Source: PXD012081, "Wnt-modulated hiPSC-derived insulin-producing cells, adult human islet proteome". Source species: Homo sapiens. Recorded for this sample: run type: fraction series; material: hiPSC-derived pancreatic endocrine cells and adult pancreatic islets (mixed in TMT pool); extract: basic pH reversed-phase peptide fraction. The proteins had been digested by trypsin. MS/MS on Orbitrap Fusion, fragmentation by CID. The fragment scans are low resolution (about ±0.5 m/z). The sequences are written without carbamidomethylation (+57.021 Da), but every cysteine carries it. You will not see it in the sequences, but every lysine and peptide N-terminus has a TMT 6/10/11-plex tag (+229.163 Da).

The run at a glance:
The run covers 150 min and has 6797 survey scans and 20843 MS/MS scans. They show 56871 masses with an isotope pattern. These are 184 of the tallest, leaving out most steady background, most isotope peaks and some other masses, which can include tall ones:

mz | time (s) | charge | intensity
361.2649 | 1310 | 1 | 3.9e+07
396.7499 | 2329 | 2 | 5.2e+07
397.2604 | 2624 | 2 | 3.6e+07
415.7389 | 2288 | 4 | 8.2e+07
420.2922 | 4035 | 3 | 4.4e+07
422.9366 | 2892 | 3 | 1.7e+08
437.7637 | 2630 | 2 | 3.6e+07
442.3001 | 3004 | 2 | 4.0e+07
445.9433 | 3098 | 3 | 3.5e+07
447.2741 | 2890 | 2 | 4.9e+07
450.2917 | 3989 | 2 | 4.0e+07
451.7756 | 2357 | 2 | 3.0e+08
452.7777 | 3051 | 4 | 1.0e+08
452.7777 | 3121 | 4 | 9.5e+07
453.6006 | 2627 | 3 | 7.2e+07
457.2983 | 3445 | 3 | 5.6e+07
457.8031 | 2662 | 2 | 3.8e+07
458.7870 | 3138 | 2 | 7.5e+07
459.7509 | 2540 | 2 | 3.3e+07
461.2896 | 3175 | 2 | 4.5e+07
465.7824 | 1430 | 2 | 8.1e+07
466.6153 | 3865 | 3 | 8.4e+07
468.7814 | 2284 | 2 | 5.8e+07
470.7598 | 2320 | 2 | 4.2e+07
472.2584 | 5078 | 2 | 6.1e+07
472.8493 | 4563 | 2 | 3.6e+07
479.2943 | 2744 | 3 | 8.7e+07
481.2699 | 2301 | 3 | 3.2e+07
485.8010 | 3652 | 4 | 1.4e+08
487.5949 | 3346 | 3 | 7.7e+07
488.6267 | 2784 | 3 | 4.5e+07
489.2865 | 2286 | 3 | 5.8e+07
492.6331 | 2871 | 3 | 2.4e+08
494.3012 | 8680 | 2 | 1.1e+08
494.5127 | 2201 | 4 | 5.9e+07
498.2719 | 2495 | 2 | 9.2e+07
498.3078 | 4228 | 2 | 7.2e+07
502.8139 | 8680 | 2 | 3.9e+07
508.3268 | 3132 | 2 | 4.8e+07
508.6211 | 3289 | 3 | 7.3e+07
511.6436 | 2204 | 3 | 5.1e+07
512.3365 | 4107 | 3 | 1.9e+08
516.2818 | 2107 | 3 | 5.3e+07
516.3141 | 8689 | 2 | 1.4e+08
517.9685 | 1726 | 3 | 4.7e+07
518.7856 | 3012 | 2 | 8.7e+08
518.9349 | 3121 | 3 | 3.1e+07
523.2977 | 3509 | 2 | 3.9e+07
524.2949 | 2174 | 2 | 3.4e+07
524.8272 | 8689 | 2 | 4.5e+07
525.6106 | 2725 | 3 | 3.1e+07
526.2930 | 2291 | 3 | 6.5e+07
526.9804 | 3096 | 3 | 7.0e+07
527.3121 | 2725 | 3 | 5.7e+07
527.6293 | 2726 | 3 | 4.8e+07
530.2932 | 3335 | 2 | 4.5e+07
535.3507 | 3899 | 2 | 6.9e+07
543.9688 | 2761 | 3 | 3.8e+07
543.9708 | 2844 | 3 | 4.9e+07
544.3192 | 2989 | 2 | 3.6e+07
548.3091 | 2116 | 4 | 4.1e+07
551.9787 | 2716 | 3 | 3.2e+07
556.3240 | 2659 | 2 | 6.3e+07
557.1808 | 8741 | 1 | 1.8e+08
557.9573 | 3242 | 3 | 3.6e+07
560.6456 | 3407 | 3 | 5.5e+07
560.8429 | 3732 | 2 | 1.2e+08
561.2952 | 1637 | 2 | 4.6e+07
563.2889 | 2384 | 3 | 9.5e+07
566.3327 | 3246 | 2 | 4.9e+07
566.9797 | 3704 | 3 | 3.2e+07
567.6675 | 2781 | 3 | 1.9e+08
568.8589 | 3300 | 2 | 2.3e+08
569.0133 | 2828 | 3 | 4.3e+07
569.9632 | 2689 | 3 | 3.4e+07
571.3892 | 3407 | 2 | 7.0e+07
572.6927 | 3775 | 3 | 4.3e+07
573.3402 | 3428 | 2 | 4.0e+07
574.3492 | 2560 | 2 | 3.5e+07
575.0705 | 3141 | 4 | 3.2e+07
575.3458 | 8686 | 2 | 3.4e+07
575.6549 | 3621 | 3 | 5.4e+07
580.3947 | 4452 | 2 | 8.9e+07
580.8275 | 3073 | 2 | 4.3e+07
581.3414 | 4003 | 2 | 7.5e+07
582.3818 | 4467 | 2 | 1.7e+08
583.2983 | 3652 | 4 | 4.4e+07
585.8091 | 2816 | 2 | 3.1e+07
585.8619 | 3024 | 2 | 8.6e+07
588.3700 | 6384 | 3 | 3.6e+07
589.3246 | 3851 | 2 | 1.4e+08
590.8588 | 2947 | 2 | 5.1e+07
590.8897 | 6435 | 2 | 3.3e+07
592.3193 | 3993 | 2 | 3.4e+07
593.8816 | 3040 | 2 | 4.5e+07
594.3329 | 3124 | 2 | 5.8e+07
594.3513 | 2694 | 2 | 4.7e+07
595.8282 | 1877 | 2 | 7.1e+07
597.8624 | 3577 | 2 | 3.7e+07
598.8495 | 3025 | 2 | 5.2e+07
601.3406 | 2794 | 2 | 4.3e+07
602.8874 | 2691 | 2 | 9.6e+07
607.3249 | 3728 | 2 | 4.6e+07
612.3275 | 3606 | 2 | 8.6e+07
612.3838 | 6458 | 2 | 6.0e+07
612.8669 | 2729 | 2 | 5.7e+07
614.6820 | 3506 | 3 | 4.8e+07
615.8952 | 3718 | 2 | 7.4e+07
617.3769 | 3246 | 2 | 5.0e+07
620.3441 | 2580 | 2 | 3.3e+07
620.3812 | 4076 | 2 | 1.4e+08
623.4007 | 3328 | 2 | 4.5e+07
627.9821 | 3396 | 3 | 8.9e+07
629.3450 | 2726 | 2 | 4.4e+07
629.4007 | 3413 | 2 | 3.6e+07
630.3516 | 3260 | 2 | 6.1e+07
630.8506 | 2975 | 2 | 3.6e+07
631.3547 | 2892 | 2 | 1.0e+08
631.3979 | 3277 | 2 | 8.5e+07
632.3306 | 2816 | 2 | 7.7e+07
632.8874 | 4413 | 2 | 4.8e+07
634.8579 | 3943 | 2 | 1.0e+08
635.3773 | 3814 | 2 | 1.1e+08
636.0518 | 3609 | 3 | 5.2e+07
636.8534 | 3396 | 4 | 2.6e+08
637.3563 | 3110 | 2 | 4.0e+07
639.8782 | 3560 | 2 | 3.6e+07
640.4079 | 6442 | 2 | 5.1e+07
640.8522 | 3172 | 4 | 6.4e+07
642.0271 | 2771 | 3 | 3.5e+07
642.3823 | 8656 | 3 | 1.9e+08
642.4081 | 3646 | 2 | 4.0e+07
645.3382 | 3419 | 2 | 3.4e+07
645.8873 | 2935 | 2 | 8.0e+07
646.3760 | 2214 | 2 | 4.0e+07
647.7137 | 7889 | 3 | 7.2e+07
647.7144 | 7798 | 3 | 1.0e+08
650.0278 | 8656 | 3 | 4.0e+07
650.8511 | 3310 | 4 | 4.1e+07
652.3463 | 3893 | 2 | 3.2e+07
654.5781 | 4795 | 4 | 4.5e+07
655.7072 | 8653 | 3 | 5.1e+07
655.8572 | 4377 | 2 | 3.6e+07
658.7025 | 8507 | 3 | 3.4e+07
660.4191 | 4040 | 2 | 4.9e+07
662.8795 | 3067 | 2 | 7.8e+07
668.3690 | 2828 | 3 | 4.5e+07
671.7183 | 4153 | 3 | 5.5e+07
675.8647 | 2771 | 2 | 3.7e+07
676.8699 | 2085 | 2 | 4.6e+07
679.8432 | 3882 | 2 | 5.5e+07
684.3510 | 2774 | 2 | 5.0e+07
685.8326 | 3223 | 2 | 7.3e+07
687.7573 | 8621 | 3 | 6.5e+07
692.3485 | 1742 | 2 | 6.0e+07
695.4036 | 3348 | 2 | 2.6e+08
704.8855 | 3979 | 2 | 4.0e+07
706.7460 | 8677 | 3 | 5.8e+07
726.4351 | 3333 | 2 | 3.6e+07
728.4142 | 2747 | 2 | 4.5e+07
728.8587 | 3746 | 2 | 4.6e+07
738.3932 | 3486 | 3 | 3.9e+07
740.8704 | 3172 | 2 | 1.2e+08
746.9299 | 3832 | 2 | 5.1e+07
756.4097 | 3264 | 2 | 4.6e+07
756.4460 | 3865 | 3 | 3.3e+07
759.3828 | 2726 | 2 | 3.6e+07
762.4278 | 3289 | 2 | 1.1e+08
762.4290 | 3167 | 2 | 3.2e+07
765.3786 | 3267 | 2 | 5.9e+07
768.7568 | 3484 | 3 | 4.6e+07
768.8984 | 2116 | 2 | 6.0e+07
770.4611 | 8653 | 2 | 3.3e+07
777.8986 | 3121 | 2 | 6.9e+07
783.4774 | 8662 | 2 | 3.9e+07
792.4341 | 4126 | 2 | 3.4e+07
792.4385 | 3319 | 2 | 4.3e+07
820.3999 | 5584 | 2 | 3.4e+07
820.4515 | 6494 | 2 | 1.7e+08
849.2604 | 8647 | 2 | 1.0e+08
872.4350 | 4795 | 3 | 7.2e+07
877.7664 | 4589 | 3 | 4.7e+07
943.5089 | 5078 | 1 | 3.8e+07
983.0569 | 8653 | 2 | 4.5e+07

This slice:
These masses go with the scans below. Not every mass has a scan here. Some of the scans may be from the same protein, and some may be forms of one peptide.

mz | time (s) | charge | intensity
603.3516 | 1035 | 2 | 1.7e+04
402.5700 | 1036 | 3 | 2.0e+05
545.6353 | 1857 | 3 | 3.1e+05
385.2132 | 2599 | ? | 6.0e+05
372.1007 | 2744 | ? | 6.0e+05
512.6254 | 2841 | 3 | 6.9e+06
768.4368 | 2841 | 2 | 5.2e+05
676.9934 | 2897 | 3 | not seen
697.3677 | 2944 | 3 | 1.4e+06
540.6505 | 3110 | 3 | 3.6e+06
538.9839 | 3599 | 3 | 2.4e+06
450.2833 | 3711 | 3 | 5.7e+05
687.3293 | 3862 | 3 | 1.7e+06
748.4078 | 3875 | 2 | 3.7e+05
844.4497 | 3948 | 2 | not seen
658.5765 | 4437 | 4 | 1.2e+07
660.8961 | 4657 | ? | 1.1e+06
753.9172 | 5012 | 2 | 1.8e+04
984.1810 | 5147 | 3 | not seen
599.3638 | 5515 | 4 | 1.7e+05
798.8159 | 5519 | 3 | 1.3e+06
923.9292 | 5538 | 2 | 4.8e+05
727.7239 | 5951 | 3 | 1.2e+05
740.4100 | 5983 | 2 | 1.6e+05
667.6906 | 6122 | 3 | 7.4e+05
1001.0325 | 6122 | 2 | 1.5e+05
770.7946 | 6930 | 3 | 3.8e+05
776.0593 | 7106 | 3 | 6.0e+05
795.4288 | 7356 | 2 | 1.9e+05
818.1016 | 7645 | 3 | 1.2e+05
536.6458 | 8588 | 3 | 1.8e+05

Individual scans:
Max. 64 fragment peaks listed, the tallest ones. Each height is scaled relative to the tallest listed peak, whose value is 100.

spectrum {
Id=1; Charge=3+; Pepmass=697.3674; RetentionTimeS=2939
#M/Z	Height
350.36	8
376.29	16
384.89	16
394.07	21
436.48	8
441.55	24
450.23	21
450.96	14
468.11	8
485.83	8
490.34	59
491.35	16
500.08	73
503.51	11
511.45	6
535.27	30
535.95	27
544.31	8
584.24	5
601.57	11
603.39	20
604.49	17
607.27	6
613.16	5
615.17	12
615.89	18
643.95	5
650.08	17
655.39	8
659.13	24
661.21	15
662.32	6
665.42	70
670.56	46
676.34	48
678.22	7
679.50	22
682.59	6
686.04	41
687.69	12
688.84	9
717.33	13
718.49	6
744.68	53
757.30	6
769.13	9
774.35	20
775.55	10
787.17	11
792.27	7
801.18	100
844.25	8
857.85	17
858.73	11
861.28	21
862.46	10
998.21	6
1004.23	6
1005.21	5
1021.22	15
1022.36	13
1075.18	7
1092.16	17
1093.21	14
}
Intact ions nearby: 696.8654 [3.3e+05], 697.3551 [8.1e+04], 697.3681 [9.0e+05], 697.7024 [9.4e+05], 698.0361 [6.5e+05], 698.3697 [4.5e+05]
Identified fragments: 376.29 -> y1 +K, 490.34 -> y2 +N, 603.39 -> y3 +L, 717.33 -> y4 +N, 774.35 -> y5 +G, 861.28 -> y6 +S, 511.45 -> y7²⁺ +C, 450.23 -> b6²⁺, 500.08 -> b7²⁺ +V, 535.27 -> b8²⁺ +A, 615.17 -> b9²⁺ +C, 659.13 -> b10²⁺ +S, 744.68 -> b12²⁺ +GN, 801.18 -> b13²⁺ +L, 757.30 -> y5-NH3, 643.95 -> y10-H2O²⁺, 544.31 -> b3-H2O, 678.22 -> b11-H2O²⁺, 857.85 -> b14²⁺ or y14²⁺, 491.35 -> y2 isotope, 718.49 -> y4 isotope, 862.46 -> y6 isotope
Candidates:
* M[Oxidation]GQHSLVACSGNLNK [99%]

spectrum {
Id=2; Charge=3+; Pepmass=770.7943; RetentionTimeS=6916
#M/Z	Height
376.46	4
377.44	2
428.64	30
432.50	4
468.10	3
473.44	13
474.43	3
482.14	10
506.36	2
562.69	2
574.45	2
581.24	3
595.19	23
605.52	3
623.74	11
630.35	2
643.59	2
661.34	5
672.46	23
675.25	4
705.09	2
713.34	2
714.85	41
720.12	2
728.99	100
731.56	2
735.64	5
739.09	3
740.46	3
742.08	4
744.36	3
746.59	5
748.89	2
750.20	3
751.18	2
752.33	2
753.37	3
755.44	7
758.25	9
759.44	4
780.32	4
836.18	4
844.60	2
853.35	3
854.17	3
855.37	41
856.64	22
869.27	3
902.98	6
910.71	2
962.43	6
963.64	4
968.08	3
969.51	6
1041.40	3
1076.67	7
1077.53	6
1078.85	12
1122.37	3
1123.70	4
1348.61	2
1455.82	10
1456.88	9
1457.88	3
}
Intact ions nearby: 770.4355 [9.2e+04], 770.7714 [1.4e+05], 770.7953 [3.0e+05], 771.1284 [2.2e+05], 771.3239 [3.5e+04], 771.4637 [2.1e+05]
Identified fragments: 473.44 -> y2 +PK, 661.34 -> y4 +ST, 758.25 -> y5 +P, 855.37 -> y6 +P, 428.64 -> y6²⁺, 1348.61 -> y11, 902.98 -> y13²⁺ +KV, 506.36 -> b2 +FE, 962.43 -> b4 +KV, 482.14 -> b4²⁺, 595.19 -> b6²⁺ +PE, 623.74 -> b7²⁺ +G, 1455.82 -> b9 +PI, 740.46 -> y5-H2O, 474.43 -> y2 isotope, 759.44 -> y5 isotope, 1456.88 -> b9 isotope
Candidates:
* FEKVPEGPIPPSTPK [99%]

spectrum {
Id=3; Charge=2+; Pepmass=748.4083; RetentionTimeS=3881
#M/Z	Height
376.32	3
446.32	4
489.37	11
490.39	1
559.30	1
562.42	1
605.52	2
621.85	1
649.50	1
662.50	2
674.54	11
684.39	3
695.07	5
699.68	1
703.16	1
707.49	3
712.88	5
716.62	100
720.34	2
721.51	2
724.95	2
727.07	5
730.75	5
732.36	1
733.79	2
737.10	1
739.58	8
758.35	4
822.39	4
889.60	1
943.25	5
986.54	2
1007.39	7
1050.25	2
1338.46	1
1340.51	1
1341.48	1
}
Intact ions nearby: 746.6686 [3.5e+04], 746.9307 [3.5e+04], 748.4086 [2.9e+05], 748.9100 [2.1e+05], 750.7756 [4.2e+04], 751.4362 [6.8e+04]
Identified fragments: 376.32 -> y1 +K, 489.37 -> y2 +I, 822.39 -> y5 +AM[Oxidation]D, 446.32 -> b2 +TD, 674.54 -> b4 +LD, 1007.39 -> b7 +AM[Oxidation]D, 739.58 -> precursor-H2O²⁺, 490.39 -> y2 isotope
Candidates:
* TDLDAM[Oxidation]DIK [99%]

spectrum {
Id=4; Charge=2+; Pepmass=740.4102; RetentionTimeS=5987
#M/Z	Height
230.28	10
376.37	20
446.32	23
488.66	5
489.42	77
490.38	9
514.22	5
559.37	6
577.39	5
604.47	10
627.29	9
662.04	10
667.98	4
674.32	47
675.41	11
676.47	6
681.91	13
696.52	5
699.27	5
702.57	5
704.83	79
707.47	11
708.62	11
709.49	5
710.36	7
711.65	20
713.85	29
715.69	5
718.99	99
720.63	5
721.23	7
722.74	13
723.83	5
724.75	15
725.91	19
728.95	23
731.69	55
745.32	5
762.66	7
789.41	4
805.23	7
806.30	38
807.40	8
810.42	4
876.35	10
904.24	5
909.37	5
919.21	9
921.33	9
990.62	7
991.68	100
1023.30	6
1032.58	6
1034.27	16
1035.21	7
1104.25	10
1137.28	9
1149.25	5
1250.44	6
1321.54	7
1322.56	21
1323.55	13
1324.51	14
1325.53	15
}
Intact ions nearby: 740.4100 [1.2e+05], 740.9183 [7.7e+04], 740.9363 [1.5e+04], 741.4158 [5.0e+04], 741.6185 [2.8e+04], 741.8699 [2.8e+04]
Compared with scan 3, this peptide measures about 16.00 Da lighter. Shared peaks include scan 3's b2, b4, y1 and y2. Shifted by that mass: scan 3's b7 to 991.68, y5 to 806.30.
Identified fragments: 376.37 -> y1 +K, 489.42 -> y2 +I, 604.47 -> y3 +D, 806.30 -> y5 +AM, 921.33 -> y6 +D, 446.32 -> b2 +TD, 559.37 -> b3 +L, 674.32 -> b4 +D, 745.32 -> b5 +A, 876.35 -> b6 +M, 991.68 -> b7 +D, 789.41 -> y5-NH3, 731.69 -> precursor-H2O²⁺, 490.38 -> y2 isotope, 675.41 -> b4 isotope, 807.40 -> y5 isotope
Candidates:
* TDLDAMDIK [99%]

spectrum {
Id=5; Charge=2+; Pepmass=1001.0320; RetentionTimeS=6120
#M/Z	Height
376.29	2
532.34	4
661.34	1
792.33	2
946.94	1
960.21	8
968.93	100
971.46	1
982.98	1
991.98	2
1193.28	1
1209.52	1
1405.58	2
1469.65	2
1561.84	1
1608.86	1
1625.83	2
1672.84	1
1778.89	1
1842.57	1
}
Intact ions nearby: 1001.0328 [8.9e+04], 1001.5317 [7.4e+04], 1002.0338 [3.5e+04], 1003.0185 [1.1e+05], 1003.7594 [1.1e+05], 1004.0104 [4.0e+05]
Identified fragments: 376.29 -> y1 +K, 532.34 -> y3 +GV, 661.34 -> y4 +E, 792.33 -> y5 +M, 1672.84 -> y13, 1209.52 -> b9, 1469.65 -> b11 +ME, 1625.83 -> b13 +GV
Candidates:
* VM[Oxidation]NTGSQFVMEGVK [85%]

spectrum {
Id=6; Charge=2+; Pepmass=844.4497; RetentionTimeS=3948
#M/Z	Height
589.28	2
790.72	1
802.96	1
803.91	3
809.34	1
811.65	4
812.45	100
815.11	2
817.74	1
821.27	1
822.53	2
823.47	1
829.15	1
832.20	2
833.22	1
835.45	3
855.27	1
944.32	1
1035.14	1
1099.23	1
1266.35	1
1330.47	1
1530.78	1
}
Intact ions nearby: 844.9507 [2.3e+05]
Identified fragments: 944.32 -> b7, 835.45 -> precursor-H2O²⁺
Candidates:
* QSGSPEEM[Oxidation]VLLPR [90%]

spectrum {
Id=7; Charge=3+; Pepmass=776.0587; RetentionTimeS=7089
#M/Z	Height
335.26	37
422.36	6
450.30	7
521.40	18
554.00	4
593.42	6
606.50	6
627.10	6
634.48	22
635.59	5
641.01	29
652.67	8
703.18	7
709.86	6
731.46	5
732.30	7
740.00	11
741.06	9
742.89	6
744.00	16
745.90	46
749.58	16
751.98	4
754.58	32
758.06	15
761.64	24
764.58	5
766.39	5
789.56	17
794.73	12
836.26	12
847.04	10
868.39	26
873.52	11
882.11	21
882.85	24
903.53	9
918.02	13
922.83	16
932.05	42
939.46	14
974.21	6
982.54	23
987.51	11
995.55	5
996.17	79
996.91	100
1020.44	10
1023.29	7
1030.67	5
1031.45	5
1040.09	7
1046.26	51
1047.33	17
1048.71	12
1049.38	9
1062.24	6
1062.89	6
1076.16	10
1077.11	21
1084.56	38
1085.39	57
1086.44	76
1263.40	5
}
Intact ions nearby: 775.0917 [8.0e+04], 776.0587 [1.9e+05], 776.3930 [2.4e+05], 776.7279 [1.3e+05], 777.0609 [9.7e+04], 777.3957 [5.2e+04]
Identified fragments: 335.26 -> y2 +CR, 749.58 -> y5 +WVE, 836.26 -> y6 +S, 652.67 -> y10²⁺, 703.18 -> y11²⁺ +T, 847.04 -> y13²⁺ +CQ, 903.53 -> y14²⁺ +I, 939.46 -> y15²⁺ +A, 1020.44 -> y16²⁺ +Y, 450.30 -> b2 +GY, 521.40 -> b3 +A, 634.48 -> b4 +I, 794.73 -> b5 +C, 641.01 -> b9²⁺, 745.90 -> b11²⁺ +PL, 789.56 -> b12²⁺ +S, 882.85 -> b13²⁺ +W, 932.05 -> b14²⁺ +V, 996.91 -> b15²⁺ +E, 731.46 -> y5-H2O, 758.06 -> y12-H2O²⁺, 554.00 -> b8-H2O²⁺, 873.52 -> b13-H2O²⁺, 987.51 -> b15-H2O²⁺, 422.36 -> a2, 606.50 -> a4, 635.59 -> b4 isotope
Candidates:
* GYAICQTTRPLSWVECR [99%]

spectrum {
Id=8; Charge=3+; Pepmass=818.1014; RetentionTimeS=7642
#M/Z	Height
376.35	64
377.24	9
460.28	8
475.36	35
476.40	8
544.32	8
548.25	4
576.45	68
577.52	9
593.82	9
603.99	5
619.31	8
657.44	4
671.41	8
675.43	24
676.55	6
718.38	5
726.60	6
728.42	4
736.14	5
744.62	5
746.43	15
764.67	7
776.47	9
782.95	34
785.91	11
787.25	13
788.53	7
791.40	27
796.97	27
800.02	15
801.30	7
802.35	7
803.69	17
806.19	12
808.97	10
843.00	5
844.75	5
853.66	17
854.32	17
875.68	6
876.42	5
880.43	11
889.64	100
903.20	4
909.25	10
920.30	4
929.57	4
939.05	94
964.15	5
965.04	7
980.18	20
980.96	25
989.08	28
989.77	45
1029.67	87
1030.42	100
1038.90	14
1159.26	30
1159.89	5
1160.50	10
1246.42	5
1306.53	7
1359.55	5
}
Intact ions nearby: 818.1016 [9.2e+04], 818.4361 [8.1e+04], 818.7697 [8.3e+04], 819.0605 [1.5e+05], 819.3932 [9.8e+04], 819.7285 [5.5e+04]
Identified fragments: 376.35 -> y1 +K, 475.36 -> y2 +V, 576.45 -> y3 +T, 675.43 -> y4 +V, 746.43 -> y5 +A, 603.99 -> y9²⁺, 460.28 -> b2 +TE, 787.25 -> b5 +PTE, 1246.42 -> b10, 1359.55 -> b11 +L, 854.32 -> b14²⁺ +EM[Oxidation]A, 889.64 -> b15²⁺ +A, 939.05 -> b16²⁺ +V, 989.77 -> b17²⁺ +T, 1038.90 -> b18²⁺ +V, 657.44 -> y4-H2O, 728.42 -> y5-H2O, 671.41 -> b11-H2O²⁺, 880.43 -> b15-H2O²⁺, 377.24 -> y1 isotope, 476.40 -> y2 isotope, 577.52 -> y3 isotope, 676.55 -> y4 isotope
Candidates:
* TEPTEDSGISLEM[Oxidation]AAVTVK [99%]

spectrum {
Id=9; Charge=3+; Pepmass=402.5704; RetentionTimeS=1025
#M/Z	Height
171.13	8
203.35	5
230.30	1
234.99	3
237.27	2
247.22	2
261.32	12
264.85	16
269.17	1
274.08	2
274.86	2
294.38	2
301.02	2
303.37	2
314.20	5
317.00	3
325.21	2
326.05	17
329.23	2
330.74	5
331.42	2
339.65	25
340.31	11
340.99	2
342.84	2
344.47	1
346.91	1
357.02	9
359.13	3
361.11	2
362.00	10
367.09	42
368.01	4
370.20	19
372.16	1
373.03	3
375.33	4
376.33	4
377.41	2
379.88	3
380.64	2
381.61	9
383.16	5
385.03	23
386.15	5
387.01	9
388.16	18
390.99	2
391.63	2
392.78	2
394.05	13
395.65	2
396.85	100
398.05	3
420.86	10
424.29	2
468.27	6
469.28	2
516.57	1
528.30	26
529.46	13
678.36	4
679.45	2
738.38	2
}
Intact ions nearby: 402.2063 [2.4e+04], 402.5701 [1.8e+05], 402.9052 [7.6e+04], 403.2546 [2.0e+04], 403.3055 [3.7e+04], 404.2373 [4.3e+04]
Identified fragments: 528.30 -> y4, 264.85 -> y4²⁺, 370.20 -> y6²⁺ +PL, 367.09 -> b1 +H, 468.27 -> b2 +T, 678.36 -> b4 +PL, 339.65 -> b4²⁺, 388.16 -> b5²⁺ +P, 396.85 -> precursor-H2O³⁺, 368.01 -> b1 isotope, 469.28 -> b2 isotope, 679.45 -> b4 isotope
Candidates:
* HTPLPQQR [90%]

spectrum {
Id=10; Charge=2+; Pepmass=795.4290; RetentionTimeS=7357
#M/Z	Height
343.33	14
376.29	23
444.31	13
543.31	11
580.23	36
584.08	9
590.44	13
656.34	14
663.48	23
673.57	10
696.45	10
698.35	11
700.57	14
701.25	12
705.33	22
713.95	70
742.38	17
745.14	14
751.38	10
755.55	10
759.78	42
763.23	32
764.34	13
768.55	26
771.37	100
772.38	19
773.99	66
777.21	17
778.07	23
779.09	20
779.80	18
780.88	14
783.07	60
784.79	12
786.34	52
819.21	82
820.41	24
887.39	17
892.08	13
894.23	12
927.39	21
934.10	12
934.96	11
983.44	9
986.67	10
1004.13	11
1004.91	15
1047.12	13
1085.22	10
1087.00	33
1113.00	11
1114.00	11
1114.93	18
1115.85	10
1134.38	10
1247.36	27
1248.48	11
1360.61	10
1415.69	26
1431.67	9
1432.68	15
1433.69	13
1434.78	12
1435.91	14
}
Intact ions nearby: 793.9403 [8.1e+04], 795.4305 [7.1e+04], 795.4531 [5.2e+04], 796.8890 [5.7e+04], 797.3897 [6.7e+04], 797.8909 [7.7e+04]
Identified fragments: 819.21 -> y6, 934.10 -> y7 +D, 1247.36 -> y10 +TVL, 343.33 -> b1 +L, 444.31 -> b2 +T, 543.31 -> b3 +V, 656.34 -> b4 +L, 771.37 -> b5 +D, 1415.69 -> b10, 786.34 -> precursor-H2O²⁺, 772.38 -> b5 isotope, 1248.48 -> y10 isotope
Candidates:
* LTVLDWQQSDR [99%]

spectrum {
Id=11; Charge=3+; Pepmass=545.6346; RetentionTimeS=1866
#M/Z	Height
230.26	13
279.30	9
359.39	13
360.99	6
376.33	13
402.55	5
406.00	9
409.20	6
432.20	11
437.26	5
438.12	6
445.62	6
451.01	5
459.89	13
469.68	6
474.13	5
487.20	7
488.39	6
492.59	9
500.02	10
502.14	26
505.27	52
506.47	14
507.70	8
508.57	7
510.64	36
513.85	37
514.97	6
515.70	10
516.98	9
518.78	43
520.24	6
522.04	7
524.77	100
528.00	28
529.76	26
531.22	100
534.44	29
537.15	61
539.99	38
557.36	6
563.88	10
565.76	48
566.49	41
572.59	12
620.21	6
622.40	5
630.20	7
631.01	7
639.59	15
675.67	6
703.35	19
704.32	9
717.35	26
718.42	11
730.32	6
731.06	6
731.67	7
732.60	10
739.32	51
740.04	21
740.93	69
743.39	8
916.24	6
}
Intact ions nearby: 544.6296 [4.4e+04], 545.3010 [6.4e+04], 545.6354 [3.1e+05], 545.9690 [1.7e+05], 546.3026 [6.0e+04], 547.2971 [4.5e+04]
Identified fragments: 376.33 -> y1 +K, 505.27 -> y2 +E, 620.21 -> y3 +D, 717.35 -> y4 +P, 557.36 -> b3 +GNR, 279.30 -> b3²⁺, 409.20 -> b5²⁺ +YP, 459.89 -> b6²⁺ +T, 565.76 -> b8²⁺ +PD, 630.20 -> b9²⁺ +E, 487.20 -> y2-H2O, 703.35 -> b4-NH3, 704.32 -> b4-NH3 isotope, 718.42 -> y4 isotope
Candidates:
* GNRYPTPDEK [99%]

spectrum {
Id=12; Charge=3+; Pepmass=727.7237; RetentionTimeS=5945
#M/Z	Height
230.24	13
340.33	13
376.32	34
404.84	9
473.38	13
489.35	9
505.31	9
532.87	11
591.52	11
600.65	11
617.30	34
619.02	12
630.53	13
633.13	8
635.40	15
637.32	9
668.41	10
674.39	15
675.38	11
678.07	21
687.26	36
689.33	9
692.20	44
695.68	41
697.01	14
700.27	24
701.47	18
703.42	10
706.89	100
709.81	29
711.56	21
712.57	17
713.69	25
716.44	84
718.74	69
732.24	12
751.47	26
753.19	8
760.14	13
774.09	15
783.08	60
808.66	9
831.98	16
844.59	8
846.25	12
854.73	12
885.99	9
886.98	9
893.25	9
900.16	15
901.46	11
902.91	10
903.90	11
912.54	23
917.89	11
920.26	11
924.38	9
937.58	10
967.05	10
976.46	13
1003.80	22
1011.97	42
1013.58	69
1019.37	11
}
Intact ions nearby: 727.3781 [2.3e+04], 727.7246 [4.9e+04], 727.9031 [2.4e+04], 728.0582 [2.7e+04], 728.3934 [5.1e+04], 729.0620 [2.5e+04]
Identified fragments: 376.32 -> y1 +K, 340.33 -> y3²⁺ +FR, 808.66 -> y4 +E, 937.58 -> y5 +E, 619.02 -> y8²⁺ +SLV, 668.41 -> y9²⁺ +V, 783.08 -> y11²⁺ +N[Deamidated]N, 617.30 -> b4, 732.24 -> b5 +N[Deamidated], 846.25 -> b6 +N, 473.38 -> b7²⁺ +V, 687.26 -> b11²⁺
Candidates:
* SQGDN[Deamidated]NVSLVEEFRK [85%]
* SQGDNN[Deamidated]VSLVEEFRK [10%]
Too few site-determining ions to place the modification firmly.

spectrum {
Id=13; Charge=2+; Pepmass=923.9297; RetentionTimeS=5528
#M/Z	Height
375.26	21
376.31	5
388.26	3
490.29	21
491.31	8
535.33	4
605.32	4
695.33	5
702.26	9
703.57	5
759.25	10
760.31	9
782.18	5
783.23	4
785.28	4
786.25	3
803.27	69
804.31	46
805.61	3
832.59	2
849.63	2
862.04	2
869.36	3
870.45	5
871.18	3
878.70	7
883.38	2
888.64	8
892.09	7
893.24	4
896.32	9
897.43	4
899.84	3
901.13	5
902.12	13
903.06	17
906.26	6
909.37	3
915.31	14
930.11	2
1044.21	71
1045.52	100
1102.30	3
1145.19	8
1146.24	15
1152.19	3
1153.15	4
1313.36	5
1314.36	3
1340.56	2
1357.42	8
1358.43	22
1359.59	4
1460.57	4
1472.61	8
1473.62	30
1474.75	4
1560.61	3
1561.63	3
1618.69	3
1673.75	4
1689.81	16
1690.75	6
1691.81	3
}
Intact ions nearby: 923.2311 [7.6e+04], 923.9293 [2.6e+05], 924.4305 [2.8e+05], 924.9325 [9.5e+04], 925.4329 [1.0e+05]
Identified fragments: 375.26 -> y3 +SIR, 490.29 -> y4 +D, 605.32 -> y5 +D, 702.26 -> y6 +P, 803.27 -> y7 +T, 1560.61 -> y13, 388.26 -> b2 +GT, 535.33 -> b3 +F, 695.33 -> b4 +C, 782.18 -> b5 +S, 1044.21 -> b7 +FD, 1145.19 -> b8 +T, 1357.42 -> b10 +PD, 1472.61 -> b11 +D, 785.28 -> y7-H2O, 376.31 -> y3 isotope, 491.31 -> y4 isotope, 804.31 -> y7 isotope, 1561.63 -> y13 isotope
Candidates:
* GTFCSFDTPDDSIR [99%]

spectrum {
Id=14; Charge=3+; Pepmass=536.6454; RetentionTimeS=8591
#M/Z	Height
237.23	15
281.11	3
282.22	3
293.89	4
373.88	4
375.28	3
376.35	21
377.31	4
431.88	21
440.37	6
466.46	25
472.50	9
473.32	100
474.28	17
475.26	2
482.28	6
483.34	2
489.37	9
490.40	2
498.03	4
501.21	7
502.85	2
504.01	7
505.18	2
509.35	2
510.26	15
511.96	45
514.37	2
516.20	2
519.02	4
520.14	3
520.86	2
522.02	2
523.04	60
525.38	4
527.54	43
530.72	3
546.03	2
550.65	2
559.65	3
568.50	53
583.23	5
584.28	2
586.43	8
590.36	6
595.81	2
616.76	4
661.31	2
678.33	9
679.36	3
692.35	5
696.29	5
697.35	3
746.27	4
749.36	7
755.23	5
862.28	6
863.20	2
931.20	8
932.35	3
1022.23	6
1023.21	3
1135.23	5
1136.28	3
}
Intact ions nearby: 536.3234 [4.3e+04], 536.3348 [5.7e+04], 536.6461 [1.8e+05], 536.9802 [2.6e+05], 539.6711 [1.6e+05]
Identified fragments: 376.35 -> y1 +K, 473.32 -> y2 +P, 237.23 -> y2²⁺, 586.43 -> y3 +L, 746.27 -> y4 +C, 692.35 -> b4, 749.36 -> b5 +G, 375.28 -> b5²⁺, 431.88 -> b6²⁺ +L, 511.96 -> b7²⁺ +C, 568.50 -> b8²⁺ +L, 616.76 -> b9²⁺ +P, 377.31 -> y1 isotope, 474.28 -> y2 isotope
Candidates:
* DAYIGLCLPK [99%]

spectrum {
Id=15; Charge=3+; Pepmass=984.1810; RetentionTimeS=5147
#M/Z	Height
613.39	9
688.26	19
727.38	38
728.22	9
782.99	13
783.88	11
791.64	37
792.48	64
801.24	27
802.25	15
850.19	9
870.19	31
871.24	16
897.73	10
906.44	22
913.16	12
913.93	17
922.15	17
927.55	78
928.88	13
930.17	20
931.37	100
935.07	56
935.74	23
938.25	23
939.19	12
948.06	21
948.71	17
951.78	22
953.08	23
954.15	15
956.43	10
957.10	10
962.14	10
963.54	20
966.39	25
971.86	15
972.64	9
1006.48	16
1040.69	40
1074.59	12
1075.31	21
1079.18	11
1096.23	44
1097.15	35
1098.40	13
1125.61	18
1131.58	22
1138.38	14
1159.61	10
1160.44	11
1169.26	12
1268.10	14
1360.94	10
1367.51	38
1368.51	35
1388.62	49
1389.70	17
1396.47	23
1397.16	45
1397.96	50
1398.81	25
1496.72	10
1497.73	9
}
Identified fragments: 870.19 -> y8, 1096.23 -> y10 +PE, 727.38 -> y11²⁺ +K, 791.64 -> y12²⁺ +E, 906.44 -> y14²⁺ +ND, 1006.48 -> y16²⁺ +AE, 1075.31 -> y17²⁺ +H, 1131.58 -> y18²⁺ +I, 1268.10 -> y20²⁺ +CI, 688.26 -> b4, 801.24 -> b5 +I, 938.25 -> b6 +H, 1138.38 -> b8 +AE, 1367.51 -> b10 +ND, 927.55 -> b12²⁺ +EK, 1040.69 -> b14²⁺ +PE, 1125.61 -> b16²⁺ +GL, 1169.26 -> b17²⁺ +S, 1388.62 -> b21²⁺, 802.25 -> b5 isotope, 871.24 -> y8 isotope, 939.19 -> b6 isotope, 1097.15 -> y10 isotope, 1368.51 -> b10 isotope
Candidates:
* GQCIIHAENDEKPEGLSPNLNR with an M+1 precursor [99%]

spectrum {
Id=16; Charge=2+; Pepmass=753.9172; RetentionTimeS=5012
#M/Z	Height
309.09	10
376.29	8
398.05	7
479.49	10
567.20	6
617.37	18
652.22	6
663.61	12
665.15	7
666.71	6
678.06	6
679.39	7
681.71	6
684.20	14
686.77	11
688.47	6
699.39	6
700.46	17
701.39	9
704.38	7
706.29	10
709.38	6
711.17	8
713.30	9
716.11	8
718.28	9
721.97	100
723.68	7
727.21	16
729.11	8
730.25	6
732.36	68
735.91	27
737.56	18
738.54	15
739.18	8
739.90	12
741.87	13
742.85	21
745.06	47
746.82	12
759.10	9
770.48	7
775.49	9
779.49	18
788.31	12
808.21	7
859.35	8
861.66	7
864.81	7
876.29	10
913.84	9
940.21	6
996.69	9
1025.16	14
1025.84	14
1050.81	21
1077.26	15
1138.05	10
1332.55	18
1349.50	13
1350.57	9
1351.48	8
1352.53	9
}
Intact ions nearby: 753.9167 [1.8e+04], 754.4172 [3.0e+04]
Identified fragments: 713.30 -> y5, 567.20 -> b3 +TVH, 479.49 -> b6²⁺ +NLY, 1332.55 -> b9 +LFD, 745.06 -> precursor-H2O²⁺
Candidates:
* TVHNLYLFDR [90%]

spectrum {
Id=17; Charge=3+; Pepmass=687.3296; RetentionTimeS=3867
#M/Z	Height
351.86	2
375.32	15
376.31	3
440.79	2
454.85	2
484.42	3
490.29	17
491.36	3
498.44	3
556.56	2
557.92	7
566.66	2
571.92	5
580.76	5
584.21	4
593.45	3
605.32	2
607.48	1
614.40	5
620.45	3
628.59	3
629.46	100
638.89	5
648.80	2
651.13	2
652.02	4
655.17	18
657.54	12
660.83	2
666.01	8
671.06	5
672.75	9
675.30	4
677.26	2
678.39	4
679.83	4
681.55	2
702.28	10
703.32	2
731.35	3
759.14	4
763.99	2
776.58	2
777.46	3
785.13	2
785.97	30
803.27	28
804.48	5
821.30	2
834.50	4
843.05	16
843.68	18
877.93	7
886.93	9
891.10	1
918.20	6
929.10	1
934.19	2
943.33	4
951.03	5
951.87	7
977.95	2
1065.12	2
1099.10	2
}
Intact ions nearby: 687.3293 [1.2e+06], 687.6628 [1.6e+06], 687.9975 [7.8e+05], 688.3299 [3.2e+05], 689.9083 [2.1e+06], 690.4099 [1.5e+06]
Relative to scan 13, this peptide measures about 213.12 Da heavier. Recurring here: scan 13's y3, y4, y5, y6 and y7.
Identified fragments: 375.32 -> y3 +SIR, 490.29 -> y4 +D, 605.32 -> y5 +D, 702.28 -> y6 +P, 803.27 -> y7 +T, 571.92 -> b8²⁺, 629.46 -> b9²⁺ +D, 679.83 -> b10²⁺ +T, 785.97 -> b12²⁺ +PD, 843.68 -> b13²⁺ +D, 886.93 -> b14²⁺ +S, 731.35 -> b5-NH3, 376.31 -> y3 isotope, 491.36 -> y4 isotope, 703.32 -> y6 isotope
Candidates:
* GRGTFCSFDTPDDSIR [99%]

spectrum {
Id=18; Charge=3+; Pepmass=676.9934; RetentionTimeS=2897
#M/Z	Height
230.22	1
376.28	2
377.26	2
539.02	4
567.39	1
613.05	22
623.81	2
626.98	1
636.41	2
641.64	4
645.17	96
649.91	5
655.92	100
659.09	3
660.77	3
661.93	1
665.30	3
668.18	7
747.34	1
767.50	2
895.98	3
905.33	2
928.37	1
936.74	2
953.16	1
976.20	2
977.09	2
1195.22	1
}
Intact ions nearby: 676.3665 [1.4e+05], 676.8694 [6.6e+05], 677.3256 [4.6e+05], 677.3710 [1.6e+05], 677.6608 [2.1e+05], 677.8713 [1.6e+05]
Identified fragments: 539.02 -> b7²⁺, 668.18 -> b4-NH3
Candidates:
* SDRPVYEGPSM[Oxidation]FGGER [90%]

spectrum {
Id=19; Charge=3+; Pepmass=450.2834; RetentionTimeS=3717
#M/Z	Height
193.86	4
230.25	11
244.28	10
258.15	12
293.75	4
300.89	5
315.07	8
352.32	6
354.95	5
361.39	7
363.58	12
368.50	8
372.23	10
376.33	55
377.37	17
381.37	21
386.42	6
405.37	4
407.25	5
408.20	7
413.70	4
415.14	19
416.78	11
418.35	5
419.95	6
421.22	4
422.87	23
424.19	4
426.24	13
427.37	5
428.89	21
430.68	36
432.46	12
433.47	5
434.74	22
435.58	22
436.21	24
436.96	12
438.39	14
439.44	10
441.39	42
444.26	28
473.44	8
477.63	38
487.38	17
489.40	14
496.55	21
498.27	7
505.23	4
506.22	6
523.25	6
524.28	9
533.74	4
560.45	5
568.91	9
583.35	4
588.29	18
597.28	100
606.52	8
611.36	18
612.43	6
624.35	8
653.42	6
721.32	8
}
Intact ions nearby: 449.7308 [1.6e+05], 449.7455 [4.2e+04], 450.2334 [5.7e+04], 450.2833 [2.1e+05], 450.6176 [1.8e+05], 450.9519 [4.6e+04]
Identified fragments: 376.33 -> y1 +K, 477.63 -> y2 +T, 624.35 -> y3 +F, 721.32 -> y4 +P, 361.39 -> y4²⁺, 386.42 -> b1 +R, 258.15 -> b2²⁺ +E, 363.58 -> b4²⁺ +LP, 436.96 -> b5²⁺ +F, 498.27 -> b2-NH3, 611.36 -> b3-NH3, 487.38 -> b6²⁺ or a2, 377.37 -> y1 isotope, 612.43 -> b3-NH3 isotope
Candidates:
* RELPFTK [99%]

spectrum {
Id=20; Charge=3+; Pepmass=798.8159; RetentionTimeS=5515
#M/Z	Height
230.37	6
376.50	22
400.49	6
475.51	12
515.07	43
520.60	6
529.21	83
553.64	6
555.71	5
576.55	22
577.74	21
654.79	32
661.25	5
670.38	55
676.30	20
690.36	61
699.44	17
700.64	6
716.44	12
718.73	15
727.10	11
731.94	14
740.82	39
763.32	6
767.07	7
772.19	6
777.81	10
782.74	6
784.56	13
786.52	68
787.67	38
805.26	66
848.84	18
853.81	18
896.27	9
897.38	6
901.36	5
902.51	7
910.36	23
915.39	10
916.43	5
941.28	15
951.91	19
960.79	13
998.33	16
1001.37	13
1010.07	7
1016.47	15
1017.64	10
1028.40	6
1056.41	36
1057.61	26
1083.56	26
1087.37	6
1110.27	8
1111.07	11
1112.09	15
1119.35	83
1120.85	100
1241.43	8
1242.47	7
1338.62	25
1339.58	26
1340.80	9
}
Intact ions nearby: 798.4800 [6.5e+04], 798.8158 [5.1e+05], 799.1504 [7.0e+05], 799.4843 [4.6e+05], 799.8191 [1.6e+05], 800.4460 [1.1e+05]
Identified fragments: 376.50 -> y1 +K, 475.51 -> y2 +V, 576.55 -> y3 +T, 786.52 -> y5 +PI, 915.39 -> y6 +E, 1016.47 -> y7 +T, 1338.62 -> y11, 670.38 -> y11²⁺, 848.84 -> y12²⁺ +K, 941.28 -> y14²⁺ +GQ, 998.33 -> y15²⁺ +N, 400.49 -> b2 +GL, 699.44 -> b5 +NGQ, 529.21 -> b6²⁺ +K, 654.79 -> b9²⁺ +PPG, 690.36 -> b10²⁺ +A, 740.82 -> b11²⁺ +T, 805.26 -> b12²⁺ +E, 853.81 -> b13²⁺ +P, 910.36 -> b14²⁺ +I, 960.79 -> b15²⁺ +T, 1010.07 -> b16²⁺ +V, 1001.37 -> b16-H2O²⁺, 951.91 -> b15-H2O²⁺ or b15-NH3²⁺, 700.64 -> b5 isotope, 787.67 -> y5 isotope, 916.43 -> y6 isotope, 1017.64 -> y7 isotope
Candidates:
* GLNGQKPPGATEPITVK [99%]

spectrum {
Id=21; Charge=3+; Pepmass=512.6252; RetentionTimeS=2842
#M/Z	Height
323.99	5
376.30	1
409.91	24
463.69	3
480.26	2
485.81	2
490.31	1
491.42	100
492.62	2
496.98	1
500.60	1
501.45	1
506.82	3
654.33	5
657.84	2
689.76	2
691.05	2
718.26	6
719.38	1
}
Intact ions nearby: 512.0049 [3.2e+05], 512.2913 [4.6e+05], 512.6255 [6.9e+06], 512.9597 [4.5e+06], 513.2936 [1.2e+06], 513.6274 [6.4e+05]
Identified fragments: 323.99 -> y3²⁺ +RNK, 409.91 -> y5²⁺ +GD, 718.26 -> b4, 506.82 -> precursor-H2O³⁺, 719.38 -> b4 isotope
Candidates:
* LM[Oxidation]LDGDRNK [99%]

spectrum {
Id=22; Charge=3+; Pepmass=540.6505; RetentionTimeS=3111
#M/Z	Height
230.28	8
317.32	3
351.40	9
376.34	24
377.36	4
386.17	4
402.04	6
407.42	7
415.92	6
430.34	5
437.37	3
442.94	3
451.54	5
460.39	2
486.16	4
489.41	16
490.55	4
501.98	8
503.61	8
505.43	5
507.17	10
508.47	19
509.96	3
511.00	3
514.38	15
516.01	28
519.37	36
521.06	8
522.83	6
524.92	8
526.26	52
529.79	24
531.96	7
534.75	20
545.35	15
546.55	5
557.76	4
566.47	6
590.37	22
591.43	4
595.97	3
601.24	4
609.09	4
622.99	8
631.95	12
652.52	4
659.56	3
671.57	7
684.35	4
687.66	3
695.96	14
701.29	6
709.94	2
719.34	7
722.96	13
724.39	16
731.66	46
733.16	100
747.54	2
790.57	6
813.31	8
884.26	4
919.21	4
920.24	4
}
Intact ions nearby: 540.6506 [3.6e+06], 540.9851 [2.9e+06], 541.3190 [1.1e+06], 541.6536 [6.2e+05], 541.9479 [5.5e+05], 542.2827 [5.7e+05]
Identified fragments: 376.34 -> y1 +K, 489.41 -> y2 +I, 590.37 -> y3 +T, 719.34 -> y4 +E, 790.57 -> y5 +A, 460.39 -> y6²⁺ +E, 595.97 -> y8²⁺ +DR, 652.52 -> y9²⁺ +L, 317.32 -> b1 +S, 430.34 -> b2 +L, 545.35 -> b3 +D, 351.40 -> b4²⁺ +R, 415.92 -> b5²⁺ +E, 516.01 -> b7²⁺ +AE, 566.47 -> b8²⁺ +T, 622.99 -> b9²⁺ +I, 534.75 -> precursor-H2O³⁺, 377.36 -> y1 isotope, 490.55 -> y2 isotope, 591.43 -> y3 isotope
Candidates:
* SLDREAETIK [99%]

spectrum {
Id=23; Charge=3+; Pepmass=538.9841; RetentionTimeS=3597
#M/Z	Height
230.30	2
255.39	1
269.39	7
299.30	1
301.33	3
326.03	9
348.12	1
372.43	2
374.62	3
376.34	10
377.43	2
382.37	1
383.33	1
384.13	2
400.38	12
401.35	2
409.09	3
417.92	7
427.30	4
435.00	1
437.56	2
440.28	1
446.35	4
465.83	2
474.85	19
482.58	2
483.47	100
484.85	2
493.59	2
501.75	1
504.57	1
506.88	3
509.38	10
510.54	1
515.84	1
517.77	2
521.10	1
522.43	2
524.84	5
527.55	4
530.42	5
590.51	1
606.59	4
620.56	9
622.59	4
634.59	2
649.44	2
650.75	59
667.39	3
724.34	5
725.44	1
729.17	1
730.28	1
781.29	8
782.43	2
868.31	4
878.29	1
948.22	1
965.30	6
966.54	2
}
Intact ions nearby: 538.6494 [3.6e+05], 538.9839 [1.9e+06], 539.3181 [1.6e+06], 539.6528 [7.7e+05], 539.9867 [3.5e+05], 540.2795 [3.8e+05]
Identified fragments: 376.34 -> y1 +K, 667.39 -> y3 +QY, 724.34 -> y4 +G, 781.29 -> y5 +G, 868.31 -> y6 +S, 965.30 -> y7 +P, 483.47 -> y7²⁺, 301.33 -> b1 +A, 400.38 -> b2 +V, 326.03 -> b4²⁺ +HL, 417.92 -> b6²⁺ +PS, 446.35 -> b7²⁺ +G, 474.85 -> b8²⁺ +G, 620.56 -> b10²⁺ +QY, 509.38 -> a3, 377.43 -> y1 isotope, 401.35 -> b2 isotope, 725.44 -> y4 isotope, 782.43 -> y5 isotope
Candidates:
* AVHLPSGGQYK [99%]

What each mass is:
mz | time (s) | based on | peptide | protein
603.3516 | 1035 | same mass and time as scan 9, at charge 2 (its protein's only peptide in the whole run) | HTPLPQQR | TELO2 (rests on one peptide)
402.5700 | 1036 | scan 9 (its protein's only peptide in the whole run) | HTPLPQQR | TELO2 (rests on one peptide)
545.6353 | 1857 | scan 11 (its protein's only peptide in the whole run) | GNRYPTPDEK | SIX5 (rests on one peptide)
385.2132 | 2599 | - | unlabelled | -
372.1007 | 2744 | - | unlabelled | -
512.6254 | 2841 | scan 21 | LM[Oxidation]LDGDRNK | PLS3
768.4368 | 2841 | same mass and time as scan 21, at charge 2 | LM[Oxidation]LDGDRNK | PLS3
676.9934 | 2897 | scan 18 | SDRPVYEGPSM[Oxidation]FGGER | YLPM1
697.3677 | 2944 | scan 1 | M[Oxidation]GQHSLVACSGNLNK | PARP2
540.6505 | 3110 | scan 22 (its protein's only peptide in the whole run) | SLDREAETIK | DSC2 (rests on one peptide)
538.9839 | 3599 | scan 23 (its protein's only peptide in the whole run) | AVHLPSGGQYK | CRYGS (rests on one peptide)
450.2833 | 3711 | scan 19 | RELPFTK | YTHDC1
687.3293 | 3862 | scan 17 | GRGTFCSFDTPDDSIR | ABAT
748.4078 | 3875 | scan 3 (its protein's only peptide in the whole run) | TDLDAM[Oxidation]DIK | CHAMP1 (rests on one peptide)
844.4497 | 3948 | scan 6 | QSGSPEEM[Oxidation]VLLPR | VPS13C
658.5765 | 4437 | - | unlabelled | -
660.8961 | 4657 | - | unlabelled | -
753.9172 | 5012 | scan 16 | TVHNLYLFDR | TRAPPC1
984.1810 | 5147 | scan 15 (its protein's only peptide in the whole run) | GQCIIHAENDEKPEGLSPNLNR with an M+1 precursor | AFP (rests on one peptide)
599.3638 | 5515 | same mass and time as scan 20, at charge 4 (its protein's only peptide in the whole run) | GLNGQKPPGATEPITVK | ELAVL2 (rests on one peptide)
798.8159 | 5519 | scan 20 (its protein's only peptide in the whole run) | GLNGQKPPGATEPITVK | ELAVL2 (rests on one peptide)
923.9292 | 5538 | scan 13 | GTFCSFDTPDDSIR | ABAT
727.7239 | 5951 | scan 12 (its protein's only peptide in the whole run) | SQGDN[Deamidated]NVSLVEEFRK (site uncertain) | USP3 (rests on one peptide)
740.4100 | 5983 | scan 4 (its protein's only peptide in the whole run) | TDLDAMDIK | CHAMP1 (rests on one peptide)
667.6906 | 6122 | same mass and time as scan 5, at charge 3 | VM[Oxidation]NTGSQFVMEGVK | SCFD1
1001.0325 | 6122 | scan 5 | VM[Oxidation]NTGSQFVMEGVK | SCFD1
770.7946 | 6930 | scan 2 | FEKVPEGPIPPSTPK | GLB1
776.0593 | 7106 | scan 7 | GYAICQTTRPLSWVECR | SLIT1
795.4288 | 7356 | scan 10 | LTVLDWQQSDR | TEFM
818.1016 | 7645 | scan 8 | TEPTEDSGISLEM[Oxidation]AAVTVK | GTF2I
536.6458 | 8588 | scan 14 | DAYIGLCLPK | PAXBP1

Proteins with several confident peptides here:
- Scans 13 and 17: 2 peptides of 4-aminobutyrate aminotransferase, mitochondrial (ABAT, P80404). These scans cover residues 435-450 of its 500 residues.